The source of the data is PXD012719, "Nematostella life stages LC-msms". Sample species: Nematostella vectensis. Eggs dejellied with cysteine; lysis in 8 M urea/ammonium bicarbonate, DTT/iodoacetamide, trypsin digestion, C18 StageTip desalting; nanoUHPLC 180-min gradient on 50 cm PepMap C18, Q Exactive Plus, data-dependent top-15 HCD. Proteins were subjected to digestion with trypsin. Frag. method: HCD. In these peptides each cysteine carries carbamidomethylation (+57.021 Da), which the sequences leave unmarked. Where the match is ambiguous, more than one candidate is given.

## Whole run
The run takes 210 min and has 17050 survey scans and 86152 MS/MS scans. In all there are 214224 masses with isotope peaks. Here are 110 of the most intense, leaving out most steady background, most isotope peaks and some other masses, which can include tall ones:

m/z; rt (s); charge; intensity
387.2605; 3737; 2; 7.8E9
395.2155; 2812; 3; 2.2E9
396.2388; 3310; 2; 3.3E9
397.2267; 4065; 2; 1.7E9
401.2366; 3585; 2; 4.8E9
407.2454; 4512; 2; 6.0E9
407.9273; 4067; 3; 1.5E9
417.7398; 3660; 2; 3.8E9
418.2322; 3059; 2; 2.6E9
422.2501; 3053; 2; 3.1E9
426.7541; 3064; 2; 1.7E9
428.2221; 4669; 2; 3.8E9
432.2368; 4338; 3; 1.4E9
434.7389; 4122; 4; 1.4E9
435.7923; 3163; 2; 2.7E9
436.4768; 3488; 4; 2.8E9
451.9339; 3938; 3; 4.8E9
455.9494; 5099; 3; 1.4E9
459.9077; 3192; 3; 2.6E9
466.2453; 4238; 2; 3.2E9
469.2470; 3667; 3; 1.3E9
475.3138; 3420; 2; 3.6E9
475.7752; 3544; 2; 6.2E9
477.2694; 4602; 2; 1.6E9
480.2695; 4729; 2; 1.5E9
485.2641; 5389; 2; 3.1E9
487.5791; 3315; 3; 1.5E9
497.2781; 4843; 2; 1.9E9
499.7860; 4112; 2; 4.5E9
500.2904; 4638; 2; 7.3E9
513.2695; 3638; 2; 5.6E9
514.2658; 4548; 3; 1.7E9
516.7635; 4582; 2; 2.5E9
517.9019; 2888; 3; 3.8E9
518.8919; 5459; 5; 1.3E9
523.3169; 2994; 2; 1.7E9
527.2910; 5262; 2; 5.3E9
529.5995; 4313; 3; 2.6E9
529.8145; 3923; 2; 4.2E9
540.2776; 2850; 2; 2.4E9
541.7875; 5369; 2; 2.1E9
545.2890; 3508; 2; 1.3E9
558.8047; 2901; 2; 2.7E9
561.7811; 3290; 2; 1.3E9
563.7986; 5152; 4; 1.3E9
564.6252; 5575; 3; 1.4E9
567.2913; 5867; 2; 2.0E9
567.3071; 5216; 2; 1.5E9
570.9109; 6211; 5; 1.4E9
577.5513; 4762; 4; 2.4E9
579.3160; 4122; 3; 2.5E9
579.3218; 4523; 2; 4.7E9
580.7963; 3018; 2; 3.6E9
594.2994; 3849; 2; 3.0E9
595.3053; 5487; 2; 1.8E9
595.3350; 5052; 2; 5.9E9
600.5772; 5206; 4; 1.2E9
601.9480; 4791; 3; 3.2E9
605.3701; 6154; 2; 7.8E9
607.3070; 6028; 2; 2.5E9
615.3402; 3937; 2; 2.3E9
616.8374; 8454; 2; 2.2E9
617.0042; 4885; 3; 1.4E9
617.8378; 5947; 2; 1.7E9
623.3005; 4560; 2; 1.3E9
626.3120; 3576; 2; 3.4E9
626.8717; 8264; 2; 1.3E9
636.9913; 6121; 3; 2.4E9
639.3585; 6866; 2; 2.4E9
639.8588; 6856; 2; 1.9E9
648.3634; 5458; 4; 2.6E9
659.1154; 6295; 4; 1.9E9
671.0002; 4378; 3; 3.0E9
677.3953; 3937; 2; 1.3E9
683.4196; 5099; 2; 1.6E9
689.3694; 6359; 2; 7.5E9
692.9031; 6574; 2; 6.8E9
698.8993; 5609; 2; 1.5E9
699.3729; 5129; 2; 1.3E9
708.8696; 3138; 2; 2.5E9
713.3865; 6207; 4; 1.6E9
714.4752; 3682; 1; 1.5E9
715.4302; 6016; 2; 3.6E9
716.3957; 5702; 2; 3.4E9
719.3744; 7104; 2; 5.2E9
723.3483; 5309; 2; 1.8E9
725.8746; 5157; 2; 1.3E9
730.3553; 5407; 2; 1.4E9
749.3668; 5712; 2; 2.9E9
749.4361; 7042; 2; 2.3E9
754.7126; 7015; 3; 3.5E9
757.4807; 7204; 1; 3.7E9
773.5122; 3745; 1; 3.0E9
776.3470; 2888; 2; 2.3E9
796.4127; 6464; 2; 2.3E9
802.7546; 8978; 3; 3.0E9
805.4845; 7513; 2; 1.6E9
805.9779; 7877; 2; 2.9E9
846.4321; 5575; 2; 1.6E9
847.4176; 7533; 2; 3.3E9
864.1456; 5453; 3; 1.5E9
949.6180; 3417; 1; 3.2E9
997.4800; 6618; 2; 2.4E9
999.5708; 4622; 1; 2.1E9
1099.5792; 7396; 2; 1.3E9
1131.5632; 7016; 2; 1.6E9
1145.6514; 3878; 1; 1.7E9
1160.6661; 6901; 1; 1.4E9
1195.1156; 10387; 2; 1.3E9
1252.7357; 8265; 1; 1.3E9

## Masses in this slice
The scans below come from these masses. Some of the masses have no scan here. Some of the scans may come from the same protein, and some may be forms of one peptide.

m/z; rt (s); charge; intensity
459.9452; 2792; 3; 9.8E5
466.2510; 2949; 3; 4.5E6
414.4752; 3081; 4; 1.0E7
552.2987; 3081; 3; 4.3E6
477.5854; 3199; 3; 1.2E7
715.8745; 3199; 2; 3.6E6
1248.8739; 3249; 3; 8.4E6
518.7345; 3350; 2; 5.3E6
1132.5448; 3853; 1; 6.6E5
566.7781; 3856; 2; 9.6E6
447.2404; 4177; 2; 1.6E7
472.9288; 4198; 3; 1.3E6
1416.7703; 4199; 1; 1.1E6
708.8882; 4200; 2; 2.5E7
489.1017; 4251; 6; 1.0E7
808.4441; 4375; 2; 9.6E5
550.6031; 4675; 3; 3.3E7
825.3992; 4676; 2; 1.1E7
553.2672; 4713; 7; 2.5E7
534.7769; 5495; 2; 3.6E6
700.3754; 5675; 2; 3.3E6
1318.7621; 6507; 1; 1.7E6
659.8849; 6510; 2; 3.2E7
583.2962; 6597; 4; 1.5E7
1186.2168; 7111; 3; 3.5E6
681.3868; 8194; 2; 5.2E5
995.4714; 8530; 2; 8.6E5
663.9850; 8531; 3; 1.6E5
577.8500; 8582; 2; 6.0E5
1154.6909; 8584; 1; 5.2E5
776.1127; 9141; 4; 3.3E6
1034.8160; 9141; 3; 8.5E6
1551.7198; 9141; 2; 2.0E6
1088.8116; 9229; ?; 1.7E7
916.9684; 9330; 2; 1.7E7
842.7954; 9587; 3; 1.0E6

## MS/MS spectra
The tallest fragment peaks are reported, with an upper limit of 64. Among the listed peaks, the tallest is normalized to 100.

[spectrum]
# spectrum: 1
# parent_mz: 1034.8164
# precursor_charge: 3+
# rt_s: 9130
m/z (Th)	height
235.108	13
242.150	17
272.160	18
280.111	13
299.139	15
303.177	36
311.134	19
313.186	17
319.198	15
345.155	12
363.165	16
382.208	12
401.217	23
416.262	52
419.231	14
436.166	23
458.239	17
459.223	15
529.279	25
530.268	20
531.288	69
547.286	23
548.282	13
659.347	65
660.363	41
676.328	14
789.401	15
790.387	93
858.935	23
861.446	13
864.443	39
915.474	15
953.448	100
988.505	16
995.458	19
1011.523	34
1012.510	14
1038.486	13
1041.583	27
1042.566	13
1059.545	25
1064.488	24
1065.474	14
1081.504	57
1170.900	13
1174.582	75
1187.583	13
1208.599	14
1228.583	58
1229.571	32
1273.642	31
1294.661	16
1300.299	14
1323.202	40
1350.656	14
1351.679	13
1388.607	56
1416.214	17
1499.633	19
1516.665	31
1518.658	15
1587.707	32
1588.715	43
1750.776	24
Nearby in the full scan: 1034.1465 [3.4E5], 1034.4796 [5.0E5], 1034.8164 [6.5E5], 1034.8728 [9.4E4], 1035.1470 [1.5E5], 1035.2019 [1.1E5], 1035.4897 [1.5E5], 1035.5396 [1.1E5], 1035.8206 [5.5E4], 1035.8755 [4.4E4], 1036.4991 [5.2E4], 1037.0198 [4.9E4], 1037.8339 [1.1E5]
Putative peptide: ALQSFIEAQAQYYAQCFQYMQDLQR with an M+2 precursor
P(correct): 0.99
From: Endophilin-B1 (NEMVEDRAFT_v1g169360, A7SDK8)
Fragment assignments: 303.18 -> y2, 416.26 -> y3, 531.29 -> y4, 659.35 -> y5, 790.39 -> y6, 953.45 -> y7, 1081.50 -> y8, 1228.58 -> y9, 1388.61 -> y10, 1516.67 -> y11, 1587.71 -> y12, 1750.78 -> y13, 313.19 -> b3, 547.29 -> b5, 660.36 -> b6, 789.40 -> b7, 988.51 -> b9, 1059.55 -> b10, 1350.66 -> b12, 1064.49 -> y8-17, 1499.63 -> y11-17, 382.21 -> b4-18, 529.28 -> b5-18, 530.27 -> b5-17, 235.11 -> internal-SF, 242.15 -> internal-LQ, 345.16 -> internal-QSF-18, 363.17 -> internal-QSF, 436.17 -> internal-QCF, 1588.72 -> y12 13C

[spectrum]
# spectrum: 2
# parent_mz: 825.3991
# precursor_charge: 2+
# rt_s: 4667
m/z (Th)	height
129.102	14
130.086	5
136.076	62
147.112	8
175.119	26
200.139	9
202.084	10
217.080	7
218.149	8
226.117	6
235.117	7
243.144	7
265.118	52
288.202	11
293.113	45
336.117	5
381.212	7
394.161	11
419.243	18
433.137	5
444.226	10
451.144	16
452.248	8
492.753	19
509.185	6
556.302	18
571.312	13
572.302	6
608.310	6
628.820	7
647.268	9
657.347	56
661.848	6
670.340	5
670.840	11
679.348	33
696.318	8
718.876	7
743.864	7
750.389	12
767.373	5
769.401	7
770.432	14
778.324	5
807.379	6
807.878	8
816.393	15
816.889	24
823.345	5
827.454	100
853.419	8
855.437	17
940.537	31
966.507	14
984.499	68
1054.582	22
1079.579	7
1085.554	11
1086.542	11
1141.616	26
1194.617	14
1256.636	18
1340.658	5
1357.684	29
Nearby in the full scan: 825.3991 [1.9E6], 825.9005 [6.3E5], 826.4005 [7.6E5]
Putative peptide: YETDSNLGITHMLR
P(correct): 0.99
From: Uncharacterized protein (NEMVEDRAFT_v1g243534, A7S8C3)
Fragment assignments: 175.12 -> y1, 288.20 -> y2, 419.24 -> y3, 556.30 -> y4, 657.35 -> y5, 770.43 -> y6, 827.45 -> y7, 940.54 -> y8, 1054.58 -> y9, 1141.62 -> y10, 571.31 -> y10(2+), 1256.64 -> y11, 628.82 -> y11(2+), 1357.68 -> y12, 679.35 -> y12(2+), 743.86 -> y13(2+), 293.11 -> b2, 394.16 -> b3, 509.19 -> b4, 823.35 -> b7, 1340.66 -> y12-17, 670.34 -> y12-18(2+), 670.84 -> y12-17(2+), 265.12 -> a2, 816.39 -> precursor-18(2+), 816.89 -> precursor-17(2+), 217.08 -> internal-TD, 136.08 -> imm(Y)
Likely also present: ITNKDIICQIAYAK, 2+, precursor 825.95. Ions: 147.11 -> y1, 218.15 -> y2, 381.21 -> y3, 452.25 -> y4, 572.30 -> b5, 853.42 -> y7, 966.51 -> y8, 1194.62 -> y10

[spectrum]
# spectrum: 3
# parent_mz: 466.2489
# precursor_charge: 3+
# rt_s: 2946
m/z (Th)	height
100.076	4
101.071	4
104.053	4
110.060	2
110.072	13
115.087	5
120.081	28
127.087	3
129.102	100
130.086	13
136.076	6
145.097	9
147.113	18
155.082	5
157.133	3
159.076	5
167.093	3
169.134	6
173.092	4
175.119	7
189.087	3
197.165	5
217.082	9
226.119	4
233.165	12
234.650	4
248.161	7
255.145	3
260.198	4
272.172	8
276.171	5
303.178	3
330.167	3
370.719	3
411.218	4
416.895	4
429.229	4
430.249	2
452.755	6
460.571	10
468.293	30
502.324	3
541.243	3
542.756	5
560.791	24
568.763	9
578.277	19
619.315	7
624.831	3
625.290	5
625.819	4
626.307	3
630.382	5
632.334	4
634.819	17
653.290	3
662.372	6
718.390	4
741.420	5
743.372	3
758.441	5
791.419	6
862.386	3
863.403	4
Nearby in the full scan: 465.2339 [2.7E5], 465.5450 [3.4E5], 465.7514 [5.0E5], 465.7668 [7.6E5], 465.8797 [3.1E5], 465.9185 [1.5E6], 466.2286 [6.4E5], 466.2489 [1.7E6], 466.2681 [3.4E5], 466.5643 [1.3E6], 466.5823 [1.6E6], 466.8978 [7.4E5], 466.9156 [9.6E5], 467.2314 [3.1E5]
Putative peptide: KLASAERDFMTK
P(correct): 0.85
Alternatives: FKSELEGHPVPR with an M+1 precursor, probability 0.10
From: Endophilin-B1 (NEMVEDRAFT_v1g169360, A7SDK8)
Fragment assignments (top candidate): 147.11 -> y1, 248.16 -> y2, 542.76 -> y9(2+), 578.28 -> y10(2+), 634.82 -> y11(2+), 625.82 -> b11(2+), 129.10 -> y1-18, 130.09 -> y1-17, 626.31 -> y11-17(2+), 460.57 -> precursor-17(3+), 104.05 -> imm(M), 120.08 -> imm(F)

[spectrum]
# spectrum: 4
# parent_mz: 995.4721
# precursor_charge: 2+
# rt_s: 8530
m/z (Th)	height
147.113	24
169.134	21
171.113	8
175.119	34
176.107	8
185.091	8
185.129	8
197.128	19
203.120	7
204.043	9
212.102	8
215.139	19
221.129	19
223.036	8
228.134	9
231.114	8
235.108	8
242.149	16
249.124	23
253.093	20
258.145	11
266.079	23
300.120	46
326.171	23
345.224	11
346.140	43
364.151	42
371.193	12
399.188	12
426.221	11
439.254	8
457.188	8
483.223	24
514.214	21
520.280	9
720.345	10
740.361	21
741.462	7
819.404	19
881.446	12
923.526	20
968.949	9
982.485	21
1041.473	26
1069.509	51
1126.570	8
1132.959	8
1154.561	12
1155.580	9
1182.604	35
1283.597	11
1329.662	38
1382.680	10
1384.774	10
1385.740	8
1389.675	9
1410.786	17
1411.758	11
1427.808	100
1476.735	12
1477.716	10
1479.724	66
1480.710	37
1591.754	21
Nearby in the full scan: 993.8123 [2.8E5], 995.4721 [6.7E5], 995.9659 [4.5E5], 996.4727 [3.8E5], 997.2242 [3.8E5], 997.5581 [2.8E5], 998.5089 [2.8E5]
Putative peptide: FTDFPVEICDFVMLEK
P(correct): 0.99
From: Uncharacterized protein (NEMVEDRAFT_v1g106465, A7S6J9)
Fragment assignments: 147.11 -> y1, 520.28 -> y4, 881.45 -> y7, 1041.47 -> y8, 1154.56 -> y9, 1283.60 -> y10, 1382.68 -> y11, 1479.72 -> y12, 740.36 -> y12(2+), 249.12 -> b2, 364.15 -> b3, 258.15 -> y2-18, 231.11 -> b2-18, 346.14 -> b3-18, 221.13 -> a2, 326.17 -> internal-PVE, 439.25 -> internal-PVEI

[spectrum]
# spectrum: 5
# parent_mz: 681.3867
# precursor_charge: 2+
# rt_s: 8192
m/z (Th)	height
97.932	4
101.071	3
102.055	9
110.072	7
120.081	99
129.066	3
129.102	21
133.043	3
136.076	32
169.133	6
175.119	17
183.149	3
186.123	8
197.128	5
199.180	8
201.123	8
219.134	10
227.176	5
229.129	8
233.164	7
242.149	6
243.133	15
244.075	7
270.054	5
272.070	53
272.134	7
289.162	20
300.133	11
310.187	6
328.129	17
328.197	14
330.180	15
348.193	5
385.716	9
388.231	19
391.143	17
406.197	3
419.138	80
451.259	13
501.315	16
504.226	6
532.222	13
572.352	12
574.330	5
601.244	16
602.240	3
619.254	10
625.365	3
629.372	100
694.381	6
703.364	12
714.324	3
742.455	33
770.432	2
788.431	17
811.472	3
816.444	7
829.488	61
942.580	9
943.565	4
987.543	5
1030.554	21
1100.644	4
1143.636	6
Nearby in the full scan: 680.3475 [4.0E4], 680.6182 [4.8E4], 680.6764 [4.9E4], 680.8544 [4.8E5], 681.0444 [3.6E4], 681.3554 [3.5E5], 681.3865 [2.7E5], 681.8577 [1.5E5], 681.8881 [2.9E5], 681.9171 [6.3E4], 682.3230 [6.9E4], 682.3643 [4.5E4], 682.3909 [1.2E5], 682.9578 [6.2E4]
Putative peptide: (+43.01)-GKVPVTYLELLS
P(correct): 0.65
From: Endophilin-B1 (NEMVEDRAFT_v1g169360, A7SDK8), if the peptide is right
Fragment assignments: 219.13 -> y2, 229.13 -> b2, 328.20 -> b3, 625.37 -> b6, 788.43 -> b7, 451.26 -> b8(2+), 1030.55 -> b9, 1143.64 -> b10, 201.12 -> y2-18, 310.19 -> b3-18, 385.72 -> b7-18(2+), 102.06 -> imm(E), 136.08 -> imm(Y)

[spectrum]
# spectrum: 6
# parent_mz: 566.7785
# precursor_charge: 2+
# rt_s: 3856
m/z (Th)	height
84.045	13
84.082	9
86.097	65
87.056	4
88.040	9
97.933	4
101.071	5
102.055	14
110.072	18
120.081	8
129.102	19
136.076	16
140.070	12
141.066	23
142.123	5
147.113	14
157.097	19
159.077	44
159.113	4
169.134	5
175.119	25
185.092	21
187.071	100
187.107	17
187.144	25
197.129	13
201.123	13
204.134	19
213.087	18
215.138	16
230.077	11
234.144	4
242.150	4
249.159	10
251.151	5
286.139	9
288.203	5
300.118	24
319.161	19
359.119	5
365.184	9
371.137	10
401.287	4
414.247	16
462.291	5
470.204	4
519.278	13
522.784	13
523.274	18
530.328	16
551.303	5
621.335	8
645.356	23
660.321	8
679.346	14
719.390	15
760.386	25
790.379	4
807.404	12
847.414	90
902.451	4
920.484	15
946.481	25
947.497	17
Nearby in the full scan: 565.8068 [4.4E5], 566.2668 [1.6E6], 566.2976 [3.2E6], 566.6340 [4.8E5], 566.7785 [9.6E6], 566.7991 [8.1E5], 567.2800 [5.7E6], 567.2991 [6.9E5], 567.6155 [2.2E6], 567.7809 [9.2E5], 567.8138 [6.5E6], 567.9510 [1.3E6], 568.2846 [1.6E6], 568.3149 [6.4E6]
Putative peptide: GEVSDDELLR
P(correct): 0.99
From: Uncharacterized protein (NEMVEDRAFT_v1g243534, A7S8C3)
Fragment assignments: 175.12 -> y1, 288.20 -> y2, 401.29 -> y3, 530.33 -> y4, 645.36 -> y5, 760.39 -> y6, 847.41 -> y7, 946.48 -> y8, 187.07 -> b2, 286.14 -> b3, 159.08 -> a2, 159.11 -> internal-VS-28, 187.11 -> internal-VS, 84.05 -> imm(E-18), 86.10 -> imm(L/I), 88.04 -> imm(D), 102.06 -> imm(E)

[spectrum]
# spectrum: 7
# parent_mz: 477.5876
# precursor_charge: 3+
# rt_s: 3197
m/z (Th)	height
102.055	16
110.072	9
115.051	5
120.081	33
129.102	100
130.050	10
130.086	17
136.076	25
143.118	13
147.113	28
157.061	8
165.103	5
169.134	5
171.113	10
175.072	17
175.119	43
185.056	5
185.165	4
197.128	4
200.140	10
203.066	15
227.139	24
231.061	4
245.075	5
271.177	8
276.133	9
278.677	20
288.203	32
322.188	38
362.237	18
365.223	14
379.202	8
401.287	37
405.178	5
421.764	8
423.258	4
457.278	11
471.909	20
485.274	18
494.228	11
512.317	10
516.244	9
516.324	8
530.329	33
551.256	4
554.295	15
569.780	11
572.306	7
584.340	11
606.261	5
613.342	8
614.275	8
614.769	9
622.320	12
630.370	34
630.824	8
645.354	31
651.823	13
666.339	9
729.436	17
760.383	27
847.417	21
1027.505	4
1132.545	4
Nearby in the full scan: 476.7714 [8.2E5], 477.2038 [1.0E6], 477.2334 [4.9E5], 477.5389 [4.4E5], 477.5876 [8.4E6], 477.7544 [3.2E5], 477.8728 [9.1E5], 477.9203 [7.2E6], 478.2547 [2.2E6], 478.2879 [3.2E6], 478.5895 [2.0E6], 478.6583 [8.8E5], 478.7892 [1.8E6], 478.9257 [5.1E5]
Compared with scan 6, this peptide measures about 298.20 Da heavier. The peaks in common include scan 6's y1, y2, y3, y4, y5, y6 and y7. Shifted by that mass: scan 6's b2 to 485.27 (b5 here), b3 to 584.34 (b6 here).
Putative peptide: VAKGEVSDDELLR
P(correct): 0.99
From: Uncharacterized protein (NEMVEDRAFT_v1g243534, A7S8C3)
Fragment assignments: 175.12 -> y1, 288.20 -> y2, 401.29 -> y3, 530.33 -> y4, 645.35 -> y5, 760.38 -> y6, 847.42 -> y7, 1132.55 -> y10, 630.82 -> y11(2+), 666.34 -> y12(2+), 171.11 -> b2, 485.27 -> b5, 584.34 -> b6, 271.18 -> y2-17, 512.32 -> y4-18, 143.12 -> a2, 457.28 -> a5, 471.91 -> precursor-17(3+), 102.06 -> imm(E)

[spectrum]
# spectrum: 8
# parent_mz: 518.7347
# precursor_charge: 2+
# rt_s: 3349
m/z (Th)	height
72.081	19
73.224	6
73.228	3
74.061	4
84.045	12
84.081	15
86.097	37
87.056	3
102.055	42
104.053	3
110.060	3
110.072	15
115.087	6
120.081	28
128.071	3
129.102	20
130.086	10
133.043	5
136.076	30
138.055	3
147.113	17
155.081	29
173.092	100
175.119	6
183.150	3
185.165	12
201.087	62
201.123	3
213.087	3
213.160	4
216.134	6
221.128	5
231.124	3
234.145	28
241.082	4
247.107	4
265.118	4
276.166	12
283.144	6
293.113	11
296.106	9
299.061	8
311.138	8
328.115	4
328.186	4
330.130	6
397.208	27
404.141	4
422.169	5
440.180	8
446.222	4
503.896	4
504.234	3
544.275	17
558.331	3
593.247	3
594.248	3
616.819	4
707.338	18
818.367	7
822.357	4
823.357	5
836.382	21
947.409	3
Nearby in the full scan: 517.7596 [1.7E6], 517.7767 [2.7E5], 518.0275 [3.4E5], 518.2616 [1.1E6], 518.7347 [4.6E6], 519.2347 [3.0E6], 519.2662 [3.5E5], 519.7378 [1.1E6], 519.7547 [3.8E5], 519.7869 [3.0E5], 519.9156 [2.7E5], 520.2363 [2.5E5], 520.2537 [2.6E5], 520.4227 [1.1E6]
Putative peptide: AEEYFYSK
P(correct): 0.99
From: Endophilin-B1 (NEMVEDRAFT_v1g169360, A7SDK8)
Fragment assignments: 147.11 -> y1, 234.15 -> y2, 397.21 -> y3, 544.28 -> y4, 707.34 -> y5, 836.38 -> y6, 201.09 -> b2, 330.13 -> b3, 129.10 -> y1-18, 130.09 -> y1-17, 216.13 -> y2-18, 818.37 -> y6-18, 947.41 -> y7-18, 173.09 -> a2, 265.12 -> internal-EY-28, 283.14 -> internal-YF-28, 293.11 -> internal-EY, 311.14 -> internal-YF, 422.17 -> internal-EYF-18, 440.18 -> internal-EYF, 84.05 -> imm(E-18), 84.08 -> imm(K-17), 102.06 -> imm(E), 120.08 -> imm(F), 136.08 -> imm(Y)

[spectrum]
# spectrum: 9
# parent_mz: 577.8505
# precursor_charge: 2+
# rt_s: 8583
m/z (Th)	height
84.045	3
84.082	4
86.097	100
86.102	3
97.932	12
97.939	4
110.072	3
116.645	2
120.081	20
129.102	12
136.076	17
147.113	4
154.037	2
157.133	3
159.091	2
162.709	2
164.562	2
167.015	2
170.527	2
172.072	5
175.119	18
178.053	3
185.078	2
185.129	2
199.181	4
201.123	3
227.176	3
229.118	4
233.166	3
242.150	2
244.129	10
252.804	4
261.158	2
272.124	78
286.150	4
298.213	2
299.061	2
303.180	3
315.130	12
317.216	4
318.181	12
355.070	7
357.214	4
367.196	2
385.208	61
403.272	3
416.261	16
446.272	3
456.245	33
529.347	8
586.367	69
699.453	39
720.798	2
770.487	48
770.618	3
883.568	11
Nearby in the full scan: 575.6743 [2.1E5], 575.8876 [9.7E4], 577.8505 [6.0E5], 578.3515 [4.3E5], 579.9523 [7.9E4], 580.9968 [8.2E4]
Putative peptide: (+43.01)-DLLALGILQR
P(correct): 0.85
From: Uncharacterized protein (NEMVEDRAFT_v1g243534, A7S8C3)
Fragment assignments: 175.12 -> y1, 303.18 -> y2, 416.26 -> y3, 529.35 -> y4, 586.37 -> y5, 699.45 -> y6, 770.49 -> y7, 883.57 -> y8, 272.12 -> b2, 385.21 -> b3, 456.25 -> b4, 286.15 -> y2-17, 367.20 -> b3-18, 244.13 -> a2, 357.21 -> a3, 157.13 -> internal-LA-28, 185.13 -> internal-LA, 199.18 -> internal-LL-28, 227.18 -> internal-LL, 242.15 -> internal-LQ, 298.21 -> internal-LLA, 84.05 -> imm(Q-17), 86.10 -> imm(L/I)

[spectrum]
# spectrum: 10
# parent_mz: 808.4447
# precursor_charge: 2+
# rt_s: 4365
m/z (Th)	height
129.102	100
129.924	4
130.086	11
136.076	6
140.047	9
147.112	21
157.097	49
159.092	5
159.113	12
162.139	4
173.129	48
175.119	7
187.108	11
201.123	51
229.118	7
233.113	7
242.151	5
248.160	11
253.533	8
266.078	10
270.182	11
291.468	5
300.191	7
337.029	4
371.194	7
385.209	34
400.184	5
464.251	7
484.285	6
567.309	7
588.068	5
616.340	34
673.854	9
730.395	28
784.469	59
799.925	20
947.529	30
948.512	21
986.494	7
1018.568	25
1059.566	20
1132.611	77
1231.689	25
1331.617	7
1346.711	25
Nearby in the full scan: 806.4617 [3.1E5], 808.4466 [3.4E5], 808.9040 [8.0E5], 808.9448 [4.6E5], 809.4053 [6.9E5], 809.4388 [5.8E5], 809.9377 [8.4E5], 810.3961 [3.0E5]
Putative peptide: GVLDVNAYPRPSVTK
P(correct): 0.99
From: Endophilin-B1 (NEMVEDRAFT_v1g169360, A7SDK8)
Fragment assignments: 147.11 -> y1, 248.16 -> y2, 784.47 -> y7, 947.53 -> y8, 1018.57 -> y9, 1132.61 -> y10, 1231.69 -> y11, 616.34 -> y11(2+), 1346.71 -> y12, 673.85 -> y12(2+), 730.40 -> y13(2+), 157.10 -> b2, 270.18 -> b3, 385.21 -> b4, 484.29 -> b5, 130.09 -> y1-17, 129.10 -> a2, 799.93 -> precursor-17(2+), 159.11 -> internal-SV-28, 173.13 -> internal-VT-28, 187.11 -> internal-SV, 201.12 -> internal-VT, 229.12 -> internal-LD, 400.18 -> internal-DVNA, 136.08 -> imm(Y)

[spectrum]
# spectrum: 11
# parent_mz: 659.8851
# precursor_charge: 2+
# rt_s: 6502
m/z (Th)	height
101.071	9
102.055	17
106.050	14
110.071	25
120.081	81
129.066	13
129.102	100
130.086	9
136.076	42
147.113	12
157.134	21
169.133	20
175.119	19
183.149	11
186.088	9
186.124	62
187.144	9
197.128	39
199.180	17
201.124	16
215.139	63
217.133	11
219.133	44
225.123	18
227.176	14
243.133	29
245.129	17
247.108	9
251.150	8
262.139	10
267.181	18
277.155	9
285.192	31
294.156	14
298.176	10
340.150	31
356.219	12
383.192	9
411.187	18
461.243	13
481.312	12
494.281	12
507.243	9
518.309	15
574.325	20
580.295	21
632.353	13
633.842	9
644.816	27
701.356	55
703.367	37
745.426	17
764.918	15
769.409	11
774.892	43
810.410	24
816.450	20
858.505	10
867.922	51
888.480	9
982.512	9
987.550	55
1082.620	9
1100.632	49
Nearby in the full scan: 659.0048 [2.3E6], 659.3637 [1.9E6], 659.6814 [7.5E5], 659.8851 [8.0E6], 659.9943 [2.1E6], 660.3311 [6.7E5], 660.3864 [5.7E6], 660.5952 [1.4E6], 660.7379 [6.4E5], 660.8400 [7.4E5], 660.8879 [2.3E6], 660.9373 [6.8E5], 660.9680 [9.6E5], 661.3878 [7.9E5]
Putative peptide: GKVPVTYLELLS
P(correct): 0.99
From: Endophilin-B1 (NEMVEDRAFT_v1g169360, A7SDK8)
Fragment assignments: 106.05 -> y1, 219.13 -> y2, 186.12 -> b2, 285.19 -> b3, 481.31 -> b5, 745.43 -> b7, 858.51 -> b8, 987.55 -> b9, 494.28 -> b9(2+), 1100.63 -> b10, 201.12 -> y2-18, 267.18 -> b3-18, 1082.62 -> b10-18, 298.18 -> internal-PVT, 356.22 -> internal-LEL, 461.24 -> internal-PVTY, 507.24 -> internal-TYLE, 574.33 -> internal-PVTYL, 703.37 -> internal-PVTYLE, 102.06 -> imm(E), 136.08 -> imm(Y)

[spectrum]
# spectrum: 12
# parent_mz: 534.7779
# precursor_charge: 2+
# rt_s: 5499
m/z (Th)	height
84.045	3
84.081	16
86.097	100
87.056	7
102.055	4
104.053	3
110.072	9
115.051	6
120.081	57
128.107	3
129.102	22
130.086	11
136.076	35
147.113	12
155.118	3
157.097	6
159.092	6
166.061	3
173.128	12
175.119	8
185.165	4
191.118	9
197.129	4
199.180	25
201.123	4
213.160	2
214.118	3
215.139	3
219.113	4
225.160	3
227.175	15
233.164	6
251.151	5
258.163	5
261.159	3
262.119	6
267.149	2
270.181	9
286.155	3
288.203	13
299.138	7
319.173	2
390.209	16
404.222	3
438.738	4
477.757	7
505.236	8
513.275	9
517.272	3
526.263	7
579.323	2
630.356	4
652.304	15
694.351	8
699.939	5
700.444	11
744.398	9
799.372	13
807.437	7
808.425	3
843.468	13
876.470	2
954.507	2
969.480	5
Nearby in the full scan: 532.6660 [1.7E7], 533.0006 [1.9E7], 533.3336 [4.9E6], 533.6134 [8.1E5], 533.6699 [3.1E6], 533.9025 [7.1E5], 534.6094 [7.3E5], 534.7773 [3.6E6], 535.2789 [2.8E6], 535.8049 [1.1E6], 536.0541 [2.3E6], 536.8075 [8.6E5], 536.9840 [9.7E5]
Putative peptide: VGLFFDAGSR
P(correct): 0.99
From: Uncharacterized protein (NEMVEDRAFT_v1g243534, A7S8C3)
Fragment assignments: 175.12 -> y1, 319.17 -> y3, 390.21 -> y4, 505.24 -> y5, 652.30 -> y6, 799.37 -> y7, 969.48 -> y9, 157.10 -> b2, 270.18 -> b3, 129.10 -> a2, 526.26 -> precursor-17(2+), 233.16 -> internal-LF-28, 261.16 -> internal-LF, 86.10 -> imm(L/I), 120.08 -> imm(F)
Likely also present: LLVNINDLR, 2+, precursor 535.32. Ions: 227.18 -> b2, 288.20 -> y2, 517.27 -> y4, 630.36 -> y5, 744.40 -> y6, 843.47 -> y7

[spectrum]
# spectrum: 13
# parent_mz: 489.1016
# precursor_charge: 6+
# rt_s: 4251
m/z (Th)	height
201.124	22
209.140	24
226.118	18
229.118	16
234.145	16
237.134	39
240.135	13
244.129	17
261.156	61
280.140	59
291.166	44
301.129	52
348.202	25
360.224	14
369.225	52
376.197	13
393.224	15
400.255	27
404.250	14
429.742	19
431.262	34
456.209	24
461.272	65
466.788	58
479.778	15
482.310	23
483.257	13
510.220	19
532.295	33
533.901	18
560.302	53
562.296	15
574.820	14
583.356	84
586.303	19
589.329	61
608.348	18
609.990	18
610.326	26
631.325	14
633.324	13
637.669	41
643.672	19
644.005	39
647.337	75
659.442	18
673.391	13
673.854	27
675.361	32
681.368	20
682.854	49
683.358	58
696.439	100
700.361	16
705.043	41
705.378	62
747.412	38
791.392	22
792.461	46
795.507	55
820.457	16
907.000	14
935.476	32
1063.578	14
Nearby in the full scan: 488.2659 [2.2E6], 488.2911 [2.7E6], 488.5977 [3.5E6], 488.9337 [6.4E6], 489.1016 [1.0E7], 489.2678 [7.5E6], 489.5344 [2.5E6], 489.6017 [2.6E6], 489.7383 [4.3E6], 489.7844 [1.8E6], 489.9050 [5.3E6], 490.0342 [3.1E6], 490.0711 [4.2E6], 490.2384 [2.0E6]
Putative peptide: YHGGESLIHKPTSLVHATLAVQGAGLGSK with an M+1 precursor
P(correct): 0.90
From: Uncharacterized protein (NEMVEDRAFT_v1g243534, A7S8C3)
Fragment assignments: 234.15 -> y2, 291.17 -> y3, 404.25 -> y4, 461.27 -> y5, 589.33 -> y7, 301.13 -> b2, 586.30 -> b16(3+), 609.99 -> b17(3+), 643.67 -> b18(3+), 681.37 -> b19(3+), 705.04 -> b20(3+), 700.36 -> y8-17, 610.33 -> b17(3+) 13C, 644.01 -> b18(3+) 13C, 705.38 -> b20(3+) 13C

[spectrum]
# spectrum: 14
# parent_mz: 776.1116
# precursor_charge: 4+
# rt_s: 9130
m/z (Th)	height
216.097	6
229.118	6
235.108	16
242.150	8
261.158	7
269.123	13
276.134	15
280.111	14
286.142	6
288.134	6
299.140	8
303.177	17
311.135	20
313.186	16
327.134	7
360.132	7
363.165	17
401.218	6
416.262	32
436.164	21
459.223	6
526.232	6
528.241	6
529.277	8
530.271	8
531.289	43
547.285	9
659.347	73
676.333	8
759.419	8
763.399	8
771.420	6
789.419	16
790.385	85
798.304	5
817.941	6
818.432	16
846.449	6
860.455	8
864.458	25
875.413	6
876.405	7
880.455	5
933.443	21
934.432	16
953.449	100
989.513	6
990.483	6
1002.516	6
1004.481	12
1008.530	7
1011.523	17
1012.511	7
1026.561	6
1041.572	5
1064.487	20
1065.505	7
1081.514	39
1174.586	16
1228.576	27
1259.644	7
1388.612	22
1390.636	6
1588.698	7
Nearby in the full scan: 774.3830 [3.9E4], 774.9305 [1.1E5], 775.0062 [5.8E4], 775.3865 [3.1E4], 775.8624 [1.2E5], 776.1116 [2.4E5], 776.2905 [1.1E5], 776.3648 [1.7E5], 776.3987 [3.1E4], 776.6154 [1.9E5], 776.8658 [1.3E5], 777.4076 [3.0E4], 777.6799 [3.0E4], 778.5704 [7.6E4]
Putative peptide: ALQSFIEAQAQYYAQCFQYMQDLQR with an M+1 precursor
P(correct): 0.85
Alternatives: ALQSFIEAQAQ(+0.98)YYAQCFQYMQDLQR, probability 0.05
From: Endophilin-B1 (NEMVEDRAFT_v1g169360, A7SDK8)
Fragment assignments (top candidate): 303.18 -> y2, 416.26 -> y3, 531.29 -> y4, 659.35 -> y5, 790.39 -> y6, 953.45 -> y7, 1081.51 -> y8, 1228.58 -> y9, 1388.61 -> y10, 313.19 -> b3, 547.29 -> b5, 789.42 -> b7, 860.46 -> b8, 1064.49 -> y8-17, 529.28 -> b5-18, 216.10 -> internal-QS, 229.12 -> internal-DL, 235.11 -> internal-SF, 242.15 -> internal-LQ, 261.16 -> internal-FI, 276.13 -> internal-FQ, 299.14 -> internal-YY-28, 327.13 -> internal-YY, 360.13 -> internal-AQC, 363.17 -> internal-QSF, 436.16 -> internal-QCF, 526.23 -> internal-AQYY

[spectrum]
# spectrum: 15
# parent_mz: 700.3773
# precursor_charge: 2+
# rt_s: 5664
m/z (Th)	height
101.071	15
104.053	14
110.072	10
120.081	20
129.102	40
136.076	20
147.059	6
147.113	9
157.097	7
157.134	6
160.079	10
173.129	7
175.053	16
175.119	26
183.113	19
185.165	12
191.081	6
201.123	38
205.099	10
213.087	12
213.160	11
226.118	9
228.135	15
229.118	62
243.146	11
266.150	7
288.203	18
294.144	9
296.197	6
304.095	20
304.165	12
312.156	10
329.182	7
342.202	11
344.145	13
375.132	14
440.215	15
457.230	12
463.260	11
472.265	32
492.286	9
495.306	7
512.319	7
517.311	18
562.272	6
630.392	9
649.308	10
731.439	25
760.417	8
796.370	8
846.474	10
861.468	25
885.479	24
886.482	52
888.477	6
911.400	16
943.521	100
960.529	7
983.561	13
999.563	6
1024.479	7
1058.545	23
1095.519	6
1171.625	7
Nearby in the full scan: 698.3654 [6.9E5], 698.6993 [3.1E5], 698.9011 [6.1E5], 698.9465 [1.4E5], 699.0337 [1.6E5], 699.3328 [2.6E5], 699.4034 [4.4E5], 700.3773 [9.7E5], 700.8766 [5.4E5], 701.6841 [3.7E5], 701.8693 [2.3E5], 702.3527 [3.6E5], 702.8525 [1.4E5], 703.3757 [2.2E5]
Putative peptide: (-17.03)-QTVQVTTLDNGLK
P(correct): 0.99
From: Uncharacterized protein (NEMVEDRAFT_v1g243534, A7S8C3)
Fragment assignments: 147.11 -> y1, 760.42 -> y7, 861.47 -> y8, 960.53 -> y9, 213.09 -> b2, 312.16 -> b3, 440.22 -> b4, 129.10 -> y1-18, 943.52 -> y9-17, 472.27 -> y9-17(2+), 294.14 -> b3-18, 329.18 -> internal-TVQ, 101.07 -> imm(Q)

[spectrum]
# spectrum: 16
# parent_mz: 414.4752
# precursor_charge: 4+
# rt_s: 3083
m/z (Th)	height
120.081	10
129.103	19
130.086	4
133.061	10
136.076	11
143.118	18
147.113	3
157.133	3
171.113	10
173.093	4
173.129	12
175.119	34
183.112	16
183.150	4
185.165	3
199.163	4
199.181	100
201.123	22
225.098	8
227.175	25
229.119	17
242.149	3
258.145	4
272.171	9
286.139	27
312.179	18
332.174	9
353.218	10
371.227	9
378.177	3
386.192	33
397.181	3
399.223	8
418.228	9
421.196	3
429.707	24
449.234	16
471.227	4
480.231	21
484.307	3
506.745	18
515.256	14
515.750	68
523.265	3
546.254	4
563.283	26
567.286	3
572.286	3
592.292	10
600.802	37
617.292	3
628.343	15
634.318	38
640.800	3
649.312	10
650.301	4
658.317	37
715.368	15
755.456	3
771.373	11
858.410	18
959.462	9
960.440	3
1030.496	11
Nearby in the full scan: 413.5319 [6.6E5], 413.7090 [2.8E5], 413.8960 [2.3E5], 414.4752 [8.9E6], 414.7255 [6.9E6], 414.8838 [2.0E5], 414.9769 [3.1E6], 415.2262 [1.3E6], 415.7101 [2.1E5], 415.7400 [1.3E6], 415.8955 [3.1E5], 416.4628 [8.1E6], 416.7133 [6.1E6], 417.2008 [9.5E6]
Putative peptide: LLLDGIATSHANHHR
P(correct): 0.99
From: Endophilin-B1 (NEMVEDRAFT_v1g169360, A7SDK8)
Fragment assignments: 175.12 -> y1, 312.18 -> y2, 449.23 -> y3, 563.28 -> y4, 634.32 -> y5, 771.37 -> y6, 386.19 -> y6(2+), 858.41 -> y7, 429.71 -> y7(2+), 959.46 -> y8, 480.23 -> y8(2+), 1030.50 -> y9, 515.75 -> y9(2+), 572.29 -> y10(2+), 600.80 -> y11(2+), 658.32 -> y12(2+), 227.18 -> b2, 546.25 -> y4-17, 617.29 -> y5-17, 421.20 -> y7-17(2+), 471.23 -> y8-18(2+), 506.75 -> y9-18(2+), 592.29 -> y11-17(2+), 649.31 -> y12-18(2+), 199.18 -> a2, 143.12 -> internal-GI-28, 171.11 -> internal-GI, 173.09 -> internal-AT, 201.12 -> internal-LD-28, 225.10 -> internal-SH, 229.12 -> internal-LD, 242.15 -> internal-GIA, 286.14 -> internal-LDG, 397.18 -> internal-ATSH, 399.22 -> internal-LLDG

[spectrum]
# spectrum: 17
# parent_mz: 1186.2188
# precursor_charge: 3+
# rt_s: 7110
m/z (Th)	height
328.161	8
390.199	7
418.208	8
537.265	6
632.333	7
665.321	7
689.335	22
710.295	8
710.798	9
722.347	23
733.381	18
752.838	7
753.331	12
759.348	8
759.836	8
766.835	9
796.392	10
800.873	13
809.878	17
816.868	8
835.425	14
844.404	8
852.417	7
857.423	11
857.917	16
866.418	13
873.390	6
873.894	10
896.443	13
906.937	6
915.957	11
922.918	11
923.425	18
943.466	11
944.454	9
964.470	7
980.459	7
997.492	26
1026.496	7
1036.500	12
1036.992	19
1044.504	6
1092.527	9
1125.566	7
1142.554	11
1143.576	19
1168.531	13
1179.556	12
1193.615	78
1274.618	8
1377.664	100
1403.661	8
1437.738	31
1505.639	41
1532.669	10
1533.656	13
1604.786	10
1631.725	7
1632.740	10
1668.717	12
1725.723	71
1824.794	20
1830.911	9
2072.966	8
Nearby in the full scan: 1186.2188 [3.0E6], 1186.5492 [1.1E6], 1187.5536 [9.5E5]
Putative peptide: ANFCQLDVMCHRVLTTLADCRPGREYEDK with an M+2 precursor
P(correct): 0.55
From: Integrator complex subunit 1 (NEMVEDRAFT_v1g244326, A7SCM2), if the peptide is right
Fragment assignments: 1532.67 -> b12, 766.84 -> b12(2+), 1631.73 -> b13, 923.43 -> b15(2+), 1179.56 -> precursor-18(3+), 1632.74 -> b13 13C

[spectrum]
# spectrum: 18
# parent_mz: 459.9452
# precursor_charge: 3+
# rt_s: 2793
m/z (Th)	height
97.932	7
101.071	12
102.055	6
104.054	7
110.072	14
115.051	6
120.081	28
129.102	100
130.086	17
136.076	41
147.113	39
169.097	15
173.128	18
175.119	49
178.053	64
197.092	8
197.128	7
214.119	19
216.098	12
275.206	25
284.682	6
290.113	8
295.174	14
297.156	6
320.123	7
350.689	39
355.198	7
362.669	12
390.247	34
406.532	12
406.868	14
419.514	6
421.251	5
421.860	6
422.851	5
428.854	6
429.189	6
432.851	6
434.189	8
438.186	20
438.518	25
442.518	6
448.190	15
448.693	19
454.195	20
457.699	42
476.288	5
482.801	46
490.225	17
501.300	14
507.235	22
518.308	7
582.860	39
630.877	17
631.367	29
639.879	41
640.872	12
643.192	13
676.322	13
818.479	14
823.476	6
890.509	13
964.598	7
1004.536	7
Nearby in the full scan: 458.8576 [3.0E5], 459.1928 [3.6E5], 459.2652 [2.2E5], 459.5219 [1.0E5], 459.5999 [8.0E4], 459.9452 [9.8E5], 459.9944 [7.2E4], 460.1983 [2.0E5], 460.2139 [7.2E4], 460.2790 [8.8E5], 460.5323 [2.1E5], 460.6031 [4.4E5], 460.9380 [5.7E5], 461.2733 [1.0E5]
Putative peptide: VNTVPRPIPEKK
P(correct): 0.99
From: Transmembrane 9 superfamily member (NEMVEDRAFT_v1g188125, A7SCC5)
Fragment assignments: 147.11 -> y1, 275.21 -> y2, 501.30 -> y4, 964.60 -> y8, 482.80 -> y8(2+), 582.86 -> y10(2+), 639.88 -> y11(2+), 214.12 -> b2, 129.10 -> y1-18, 130.09 -> y1-17, 630.88 -> y11-18(2+), 631.37 -> y11-17(2+), 197.09 -> b2-17, 297.16 -> b3-18, 355.20 -> internal-PEK, 102.06 -> imm(E)

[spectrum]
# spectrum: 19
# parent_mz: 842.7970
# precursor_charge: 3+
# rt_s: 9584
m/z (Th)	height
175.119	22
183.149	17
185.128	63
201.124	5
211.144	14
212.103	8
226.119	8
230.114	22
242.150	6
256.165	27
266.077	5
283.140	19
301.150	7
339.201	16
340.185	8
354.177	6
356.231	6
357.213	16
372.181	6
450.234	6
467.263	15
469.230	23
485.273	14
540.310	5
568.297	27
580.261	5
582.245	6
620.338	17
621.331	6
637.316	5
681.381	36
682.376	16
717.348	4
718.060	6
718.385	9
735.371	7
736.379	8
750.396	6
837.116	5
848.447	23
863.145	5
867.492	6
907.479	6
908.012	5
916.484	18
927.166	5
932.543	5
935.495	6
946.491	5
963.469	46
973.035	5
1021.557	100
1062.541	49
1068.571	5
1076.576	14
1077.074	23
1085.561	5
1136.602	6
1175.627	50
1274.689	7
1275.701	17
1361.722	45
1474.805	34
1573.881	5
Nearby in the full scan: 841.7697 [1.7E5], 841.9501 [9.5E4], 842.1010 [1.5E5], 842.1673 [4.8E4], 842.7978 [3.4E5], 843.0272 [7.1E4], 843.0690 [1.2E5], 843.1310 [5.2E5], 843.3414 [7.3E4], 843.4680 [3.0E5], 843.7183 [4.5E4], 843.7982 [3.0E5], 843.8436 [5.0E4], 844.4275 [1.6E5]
Putative peptide: LAATQPLEEVLSVLVDLDETSKR
P(correct): 0.99
From: Integrator complex subunit 1 (NEMVEDRAFT_v1g244326, A7SCM2)
Fragment assignments: 175.12 -> y1, 620.34 -> y5, 735.37 -> y6, 848.45 -> y7, 963.47 -> y8, 1062.54 -> y9, 1175.63 -> y10, 1274.69 -> y11, 1361.72 -> y12, 1474.81 -> y13, 1573.88 -> y14, 916.48 -> y16(2+), 973.04 -> y17(2+), 1021.56 -> y18(2+), 185.13 -> b2, 256.17 -> b3, 357.21 -> b4, 485.27 -> b5, 717.35 -> y6-18, 907.48 -> y16-18(2+), 1076.58 -> y19-18(2+), 1077.07 -> y19-17(2+), 339.20 -> b4-18, 467.26 -> b5-18, 935.50 -> b9-18, 837.12 -> precursor-17(3+), 183.15 -> internal-PL-28, 201.12 -> internal-LS, 211.14 -> internal-PL, 212.10 -> internal-TQ-18, 226.12 -> internal-QP, 230.11 -> internal-TQ, 283.14 -> internal-ATQ-18, 301.15 -> internal-ATQ, 340.19 -> internal-PLE, 469.23 -> internal-PLEE, 568.30 -> internal-PLEEV, 681.38 -> internal-PLEEVL

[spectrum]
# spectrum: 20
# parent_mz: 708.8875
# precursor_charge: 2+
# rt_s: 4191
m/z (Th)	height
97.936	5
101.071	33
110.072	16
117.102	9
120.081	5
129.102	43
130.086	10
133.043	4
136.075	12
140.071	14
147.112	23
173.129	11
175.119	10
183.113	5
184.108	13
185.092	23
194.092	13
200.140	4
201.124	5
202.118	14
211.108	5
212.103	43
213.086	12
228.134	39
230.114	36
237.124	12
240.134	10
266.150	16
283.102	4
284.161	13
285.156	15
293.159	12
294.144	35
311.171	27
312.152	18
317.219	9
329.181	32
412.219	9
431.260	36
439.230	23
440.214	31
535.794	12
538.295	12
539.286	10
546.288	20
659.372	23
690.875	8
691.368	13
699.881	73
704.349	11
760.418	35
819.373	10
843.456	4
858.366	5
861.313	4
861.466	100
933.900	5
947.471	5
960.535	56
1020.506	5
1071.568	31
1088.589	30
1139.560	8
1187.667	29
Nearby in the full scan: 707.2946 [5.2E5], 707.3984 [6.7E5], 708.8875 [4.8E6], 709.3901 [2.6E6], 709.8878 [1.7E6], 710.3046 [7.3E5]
Compared with scan 15, this peptide measures about 17.02 Da heavier. The peaks in common include scan 15's y1, y7, y8 and y9. Shifted by that mass: that scan's b2 to 230.11, b3 to 329.18.
Putative peptide: QTVQVTTLDNGLK
P(correct): 0.99
From: Uncharacterized protein (NEMVEDRAFT_v1g243534, A7S8C3)
Fragment assignments: 147.11 -> y1, 317.22 -> y3, 431.26 -> y4, 546.29 -> y5, 659.37 -> y6, 760.42 -> y7, 861.47 -> y8, 960.54 -> y9, 1088.59 -> y10, 1187.67 -> y11, 230.11 -> b2, 329.18 -> b3, 129.10 -> y1-18, 130.09 -> y1-17, 843.46 -> y8-18, 1071.57 -> y10-17, 535.79 -> y10-18(2+), 212.10 -> b2-18, 213.09 -> b2-17, 311.17 -> b3-18, 312.15 -> b3-17, 439.23 -> b4-18, 440.21 -> b4-17, 538.30 -> b5-18, 539.29 -> b5-17, 1139.56 -> b11-18, 101.07 -> a1, 202.12 -> a2, 699.88 -> precursor-18(2+), 173.13 -> internal-TV-28, 183.11 -> internal-TV-18, 200.14 -> internal-VQ-28, 201.12 -> internal-TV, 228.13 -> internal-VQ, 285.16 -> internal-NGL

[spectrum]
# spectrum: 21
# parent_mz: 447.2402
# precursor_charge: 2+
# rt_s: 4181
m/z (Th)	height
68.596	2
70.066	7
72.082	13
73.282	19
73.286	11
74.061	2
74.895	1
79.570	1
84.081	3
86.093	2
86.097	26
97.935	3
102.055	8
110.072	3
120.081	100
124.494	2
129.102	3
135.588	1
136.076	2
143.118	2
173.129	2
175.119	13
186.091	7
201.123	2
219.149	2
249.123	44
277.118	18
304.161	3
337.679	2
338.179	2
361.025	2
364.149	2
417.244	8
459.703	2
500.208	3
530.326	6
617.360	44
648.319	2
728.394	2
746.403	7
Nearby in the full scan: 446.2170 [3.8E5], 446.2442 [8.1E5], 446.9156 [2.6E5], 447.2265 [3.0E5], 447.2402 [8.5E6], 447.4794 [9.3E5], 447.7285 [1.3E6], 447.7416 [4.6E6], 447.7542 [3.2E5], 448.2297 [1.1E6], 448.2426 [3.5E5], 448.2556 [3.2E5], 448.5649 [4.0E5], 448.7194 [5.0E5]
Putative peptide: FESLLER
P(correct): 0.99
From: Endophilin-B1 (NEMVEDRAFT_v1g169360, A7SDK8)
Fragment assignments: 175.12 -> y1, 304.16 -> y2, 417.24 -> y3, 530.33 -> y4, 617.36 -> y5, 746.40 -> y6, 277.12 -> b2, 364.15 -> b3, 728.39 -> y6-18, 249.12 -> a2, 173.13 -> internal-SL-28, 201.12 -> internal-SL, 86.10 -> imm(L/I), 102.06 -> imm(E), 120.08 -> imm(F)

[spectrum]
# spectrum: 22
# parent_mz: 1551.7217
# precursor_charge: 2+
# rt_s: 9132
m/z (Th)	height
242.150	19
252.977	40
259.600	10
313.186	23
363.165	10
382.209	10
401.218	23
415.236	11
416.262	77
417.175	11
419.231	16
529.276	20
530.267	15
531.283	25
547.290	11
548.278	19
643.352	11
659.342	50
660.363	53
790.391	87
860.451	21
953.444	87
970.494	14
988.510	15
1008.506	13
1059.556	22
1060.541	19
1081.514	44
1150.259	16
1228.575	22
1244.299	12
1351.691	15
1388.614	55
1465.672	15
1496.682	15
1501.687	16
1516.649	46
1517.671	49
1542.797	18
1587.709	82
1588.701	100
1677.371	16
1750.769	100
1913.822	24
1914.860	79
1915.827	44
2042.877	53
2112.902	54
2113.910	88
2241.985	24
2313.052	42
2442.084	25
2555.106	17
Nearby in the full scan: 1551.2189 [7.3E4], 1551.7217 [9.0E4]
Putative peptide: ALQSFIEAQAQ(+0.98)YYAQCFQYMQDLQR with an M+1 precursor
P(correct): 0.55
Alternatives: ALQSFIEAQAQYYAQCFQYMQDLQR with an M+2 precursor, probability 0.35
From: Endophilin-B1 (NEMVEDRAFT_v1g169360, A7SDK8)
Fragment assignments (top candidate): 416.26 -> y3, 531.28 -> y4, 659.34 -> y5, 790.39 -> y6, 953.44 -> y7, 1081.51 -> y8, 1228.58 -> y9, 1388.61 -> y10, 1516.65 -> y11, 1587.71 -> y12, 1750.77 -> y13, 1913.82 -> y14, 2042.88 -> y15, 2113.91 -> y16, 2241.99 -> y17, 2313.05 -> y18, 2442.08 -> y19, 2555.11 -> y20, 313.19 -> b3, 547.29 -> b5, 660.36 -> b6, 860.45 -> b8, 988.51 -> b9, 1059.56 -> b10, 382.21 -> b4-18, 529.28 -> b5-18, 530.27 -> b5-17, 643.35 -> b6-17, 970.49 -> b9-18, 1496.68 -> b13-18, 242.15 -> internal-LQ, 363.17 -> internal-QSF, 1588.70 -> y12 13C

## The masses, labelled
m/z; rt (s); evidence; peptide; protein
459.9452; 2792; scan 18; VNTVPRPIPEKK; Transmembrane 9 superfamily member (A7SCC5)
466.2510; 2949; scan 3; KLASAERDFMTK; Endophilin-B1 (A7SDK8)
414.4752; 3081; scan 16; LLLDGIATSHANHHR; Endophilin-B1 (A7SDK8)
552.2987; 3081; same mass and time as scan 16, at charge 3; LLLDGIATSHANHHR; Endophilin-B1 (A7SDK8)
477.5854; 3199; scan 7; VAKGEVSDDELLR; Uncharacterized protein (A7S8C3)
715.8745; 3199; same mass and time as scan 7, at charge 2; VAKGEVSDDELLR; Uncharacterized protein (A7S8C3)
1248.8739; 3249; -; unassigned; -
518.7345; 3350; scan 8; AEEYFYSK; Endophilin-B1 (A7SDK8)
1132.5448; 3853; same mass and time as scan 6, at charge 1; GEVSDDELLR; Uncharacterized protein (A7S8C3)
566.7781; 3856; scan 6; GEVSDDELLR; Uncharacterized protein (A7S8C3)
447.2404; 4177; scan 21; FESLLER; Endophilin-B1 (A7SDK8)
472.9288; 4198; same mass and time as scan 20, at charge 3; QTVQVTTLDNGLK; Uncharacterized protein (A7S8C3)
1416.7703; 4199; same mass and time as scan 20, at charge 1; QTVQVTTLDNGLK; Uncharacterized protein (A7S8C3)
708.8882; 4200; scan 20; QTVQVTTLDNGLK; Uncharacterized protein (A7S8C3)
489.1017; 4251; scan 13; YHGGESLIHKPTSLVHATLAVQGAGLGSK with an M+1 precursor; Uncharacterized protein (A7S8C3)
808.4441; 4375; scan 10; GVLDVNAYPRPSVTK; Endophilin-B1 (A7SDK8)
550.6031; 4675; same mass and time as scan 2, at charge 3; YETDSNLGITHMLR; Uncharacterized protein (A7S8C3)
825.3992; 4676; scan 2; YETDSNLGITHMLR; Uncharacterized protein (A7S8C3)
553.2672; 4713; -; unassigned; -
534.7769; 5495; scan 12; VGLFFDAGSR; Uncharacterized protein (A7S8C3)
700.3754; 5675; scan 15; (-17.03)-QTVQVTTLDNGLK; Uncharacterized protein (A7S8C3)
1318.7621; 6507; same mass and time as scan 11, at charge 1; GKVPVTYLELLS; Endophilin-B1 (A7SDK8)
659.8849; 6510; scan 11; GKVPVTYLELLS; Endophilin-B1 (A7SDK8)
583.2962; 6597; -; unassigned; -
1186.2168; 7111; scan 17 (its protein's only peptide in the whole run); ANFCQLDVMCHRVLTTLADCRPGREYEDK with an M+2 precursor (uncertain); Integrator complex subunit 1 (A7SCM2), if the peptide is right (rests on one peptide)
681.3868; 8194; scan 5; (+43.01)-GKVPVTYLELLS (uncertain); Endophilin-B1 (A7SDK8), if the peptide is right
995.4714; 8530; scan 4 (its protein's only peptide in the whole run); FTDFPVEICDFVMLEK; Uncharacterized protein (A7S6J9) (rests on one peptide)
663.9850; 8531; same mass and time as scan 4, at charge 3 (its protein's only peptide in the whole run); FTDFPVEICDFVMLEK; Uncharacterized protein (A7S6J9) (rests on one peptide)
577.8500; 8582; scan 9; (+43.01)-DLLALGILQR; Uncharacterized protein (A7S8C3)
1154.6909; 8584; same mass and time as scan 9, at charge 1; (+43.01)-DLLALGILQR; Uncharacterized protein (A7S8C3)
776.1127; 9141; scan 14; ALQSFIEAQAQYYAQCFQYMQDLQR with an M+1 precursor; Endophilin-B1 (A7SDK8)
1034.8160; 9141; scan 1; ALQSFIEAQAQYYAQCFQYMQDLQR with an M+2 precursor; Endophilin-B1 (A7SDK8)
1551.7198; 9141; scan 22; ALQSFIEAQAQ(+0.98)YYAQCFQYMQDLQR with an M+1 precursor (uncertain); Endophilin-B1 (A7SDK8)
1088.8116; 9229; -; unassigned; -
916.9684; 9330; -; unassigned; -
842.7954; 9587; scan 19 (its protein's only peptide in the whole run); LAATQPLEEVLSVLVDLDETSKR; Integrator complex subunit 1 (A7SCM2) (rests on one peptide)

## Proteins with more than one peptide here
- Scans 1, 3, 8, 10, 11, 14, 16, 21 and 22: 7 peptides of Endophilin-B1 (NEMVEDRAFT_v1g169360, A7SDK8). These scans cover residues 42-48, 75-82, 127-138, 211-250, 276-290 and 336-347 of its 347 residues. Scan 5 may belong here too.
- Scans 2, 6, 7, 9, 12, 13, 15 and 20: 7 peptides of Uncharacterized protein (NEMVEDRAFT_v1g243534, A7S8C3). These scans cover residues 50-62, 75-98, 269-307 and 378-390 of its 696 residues.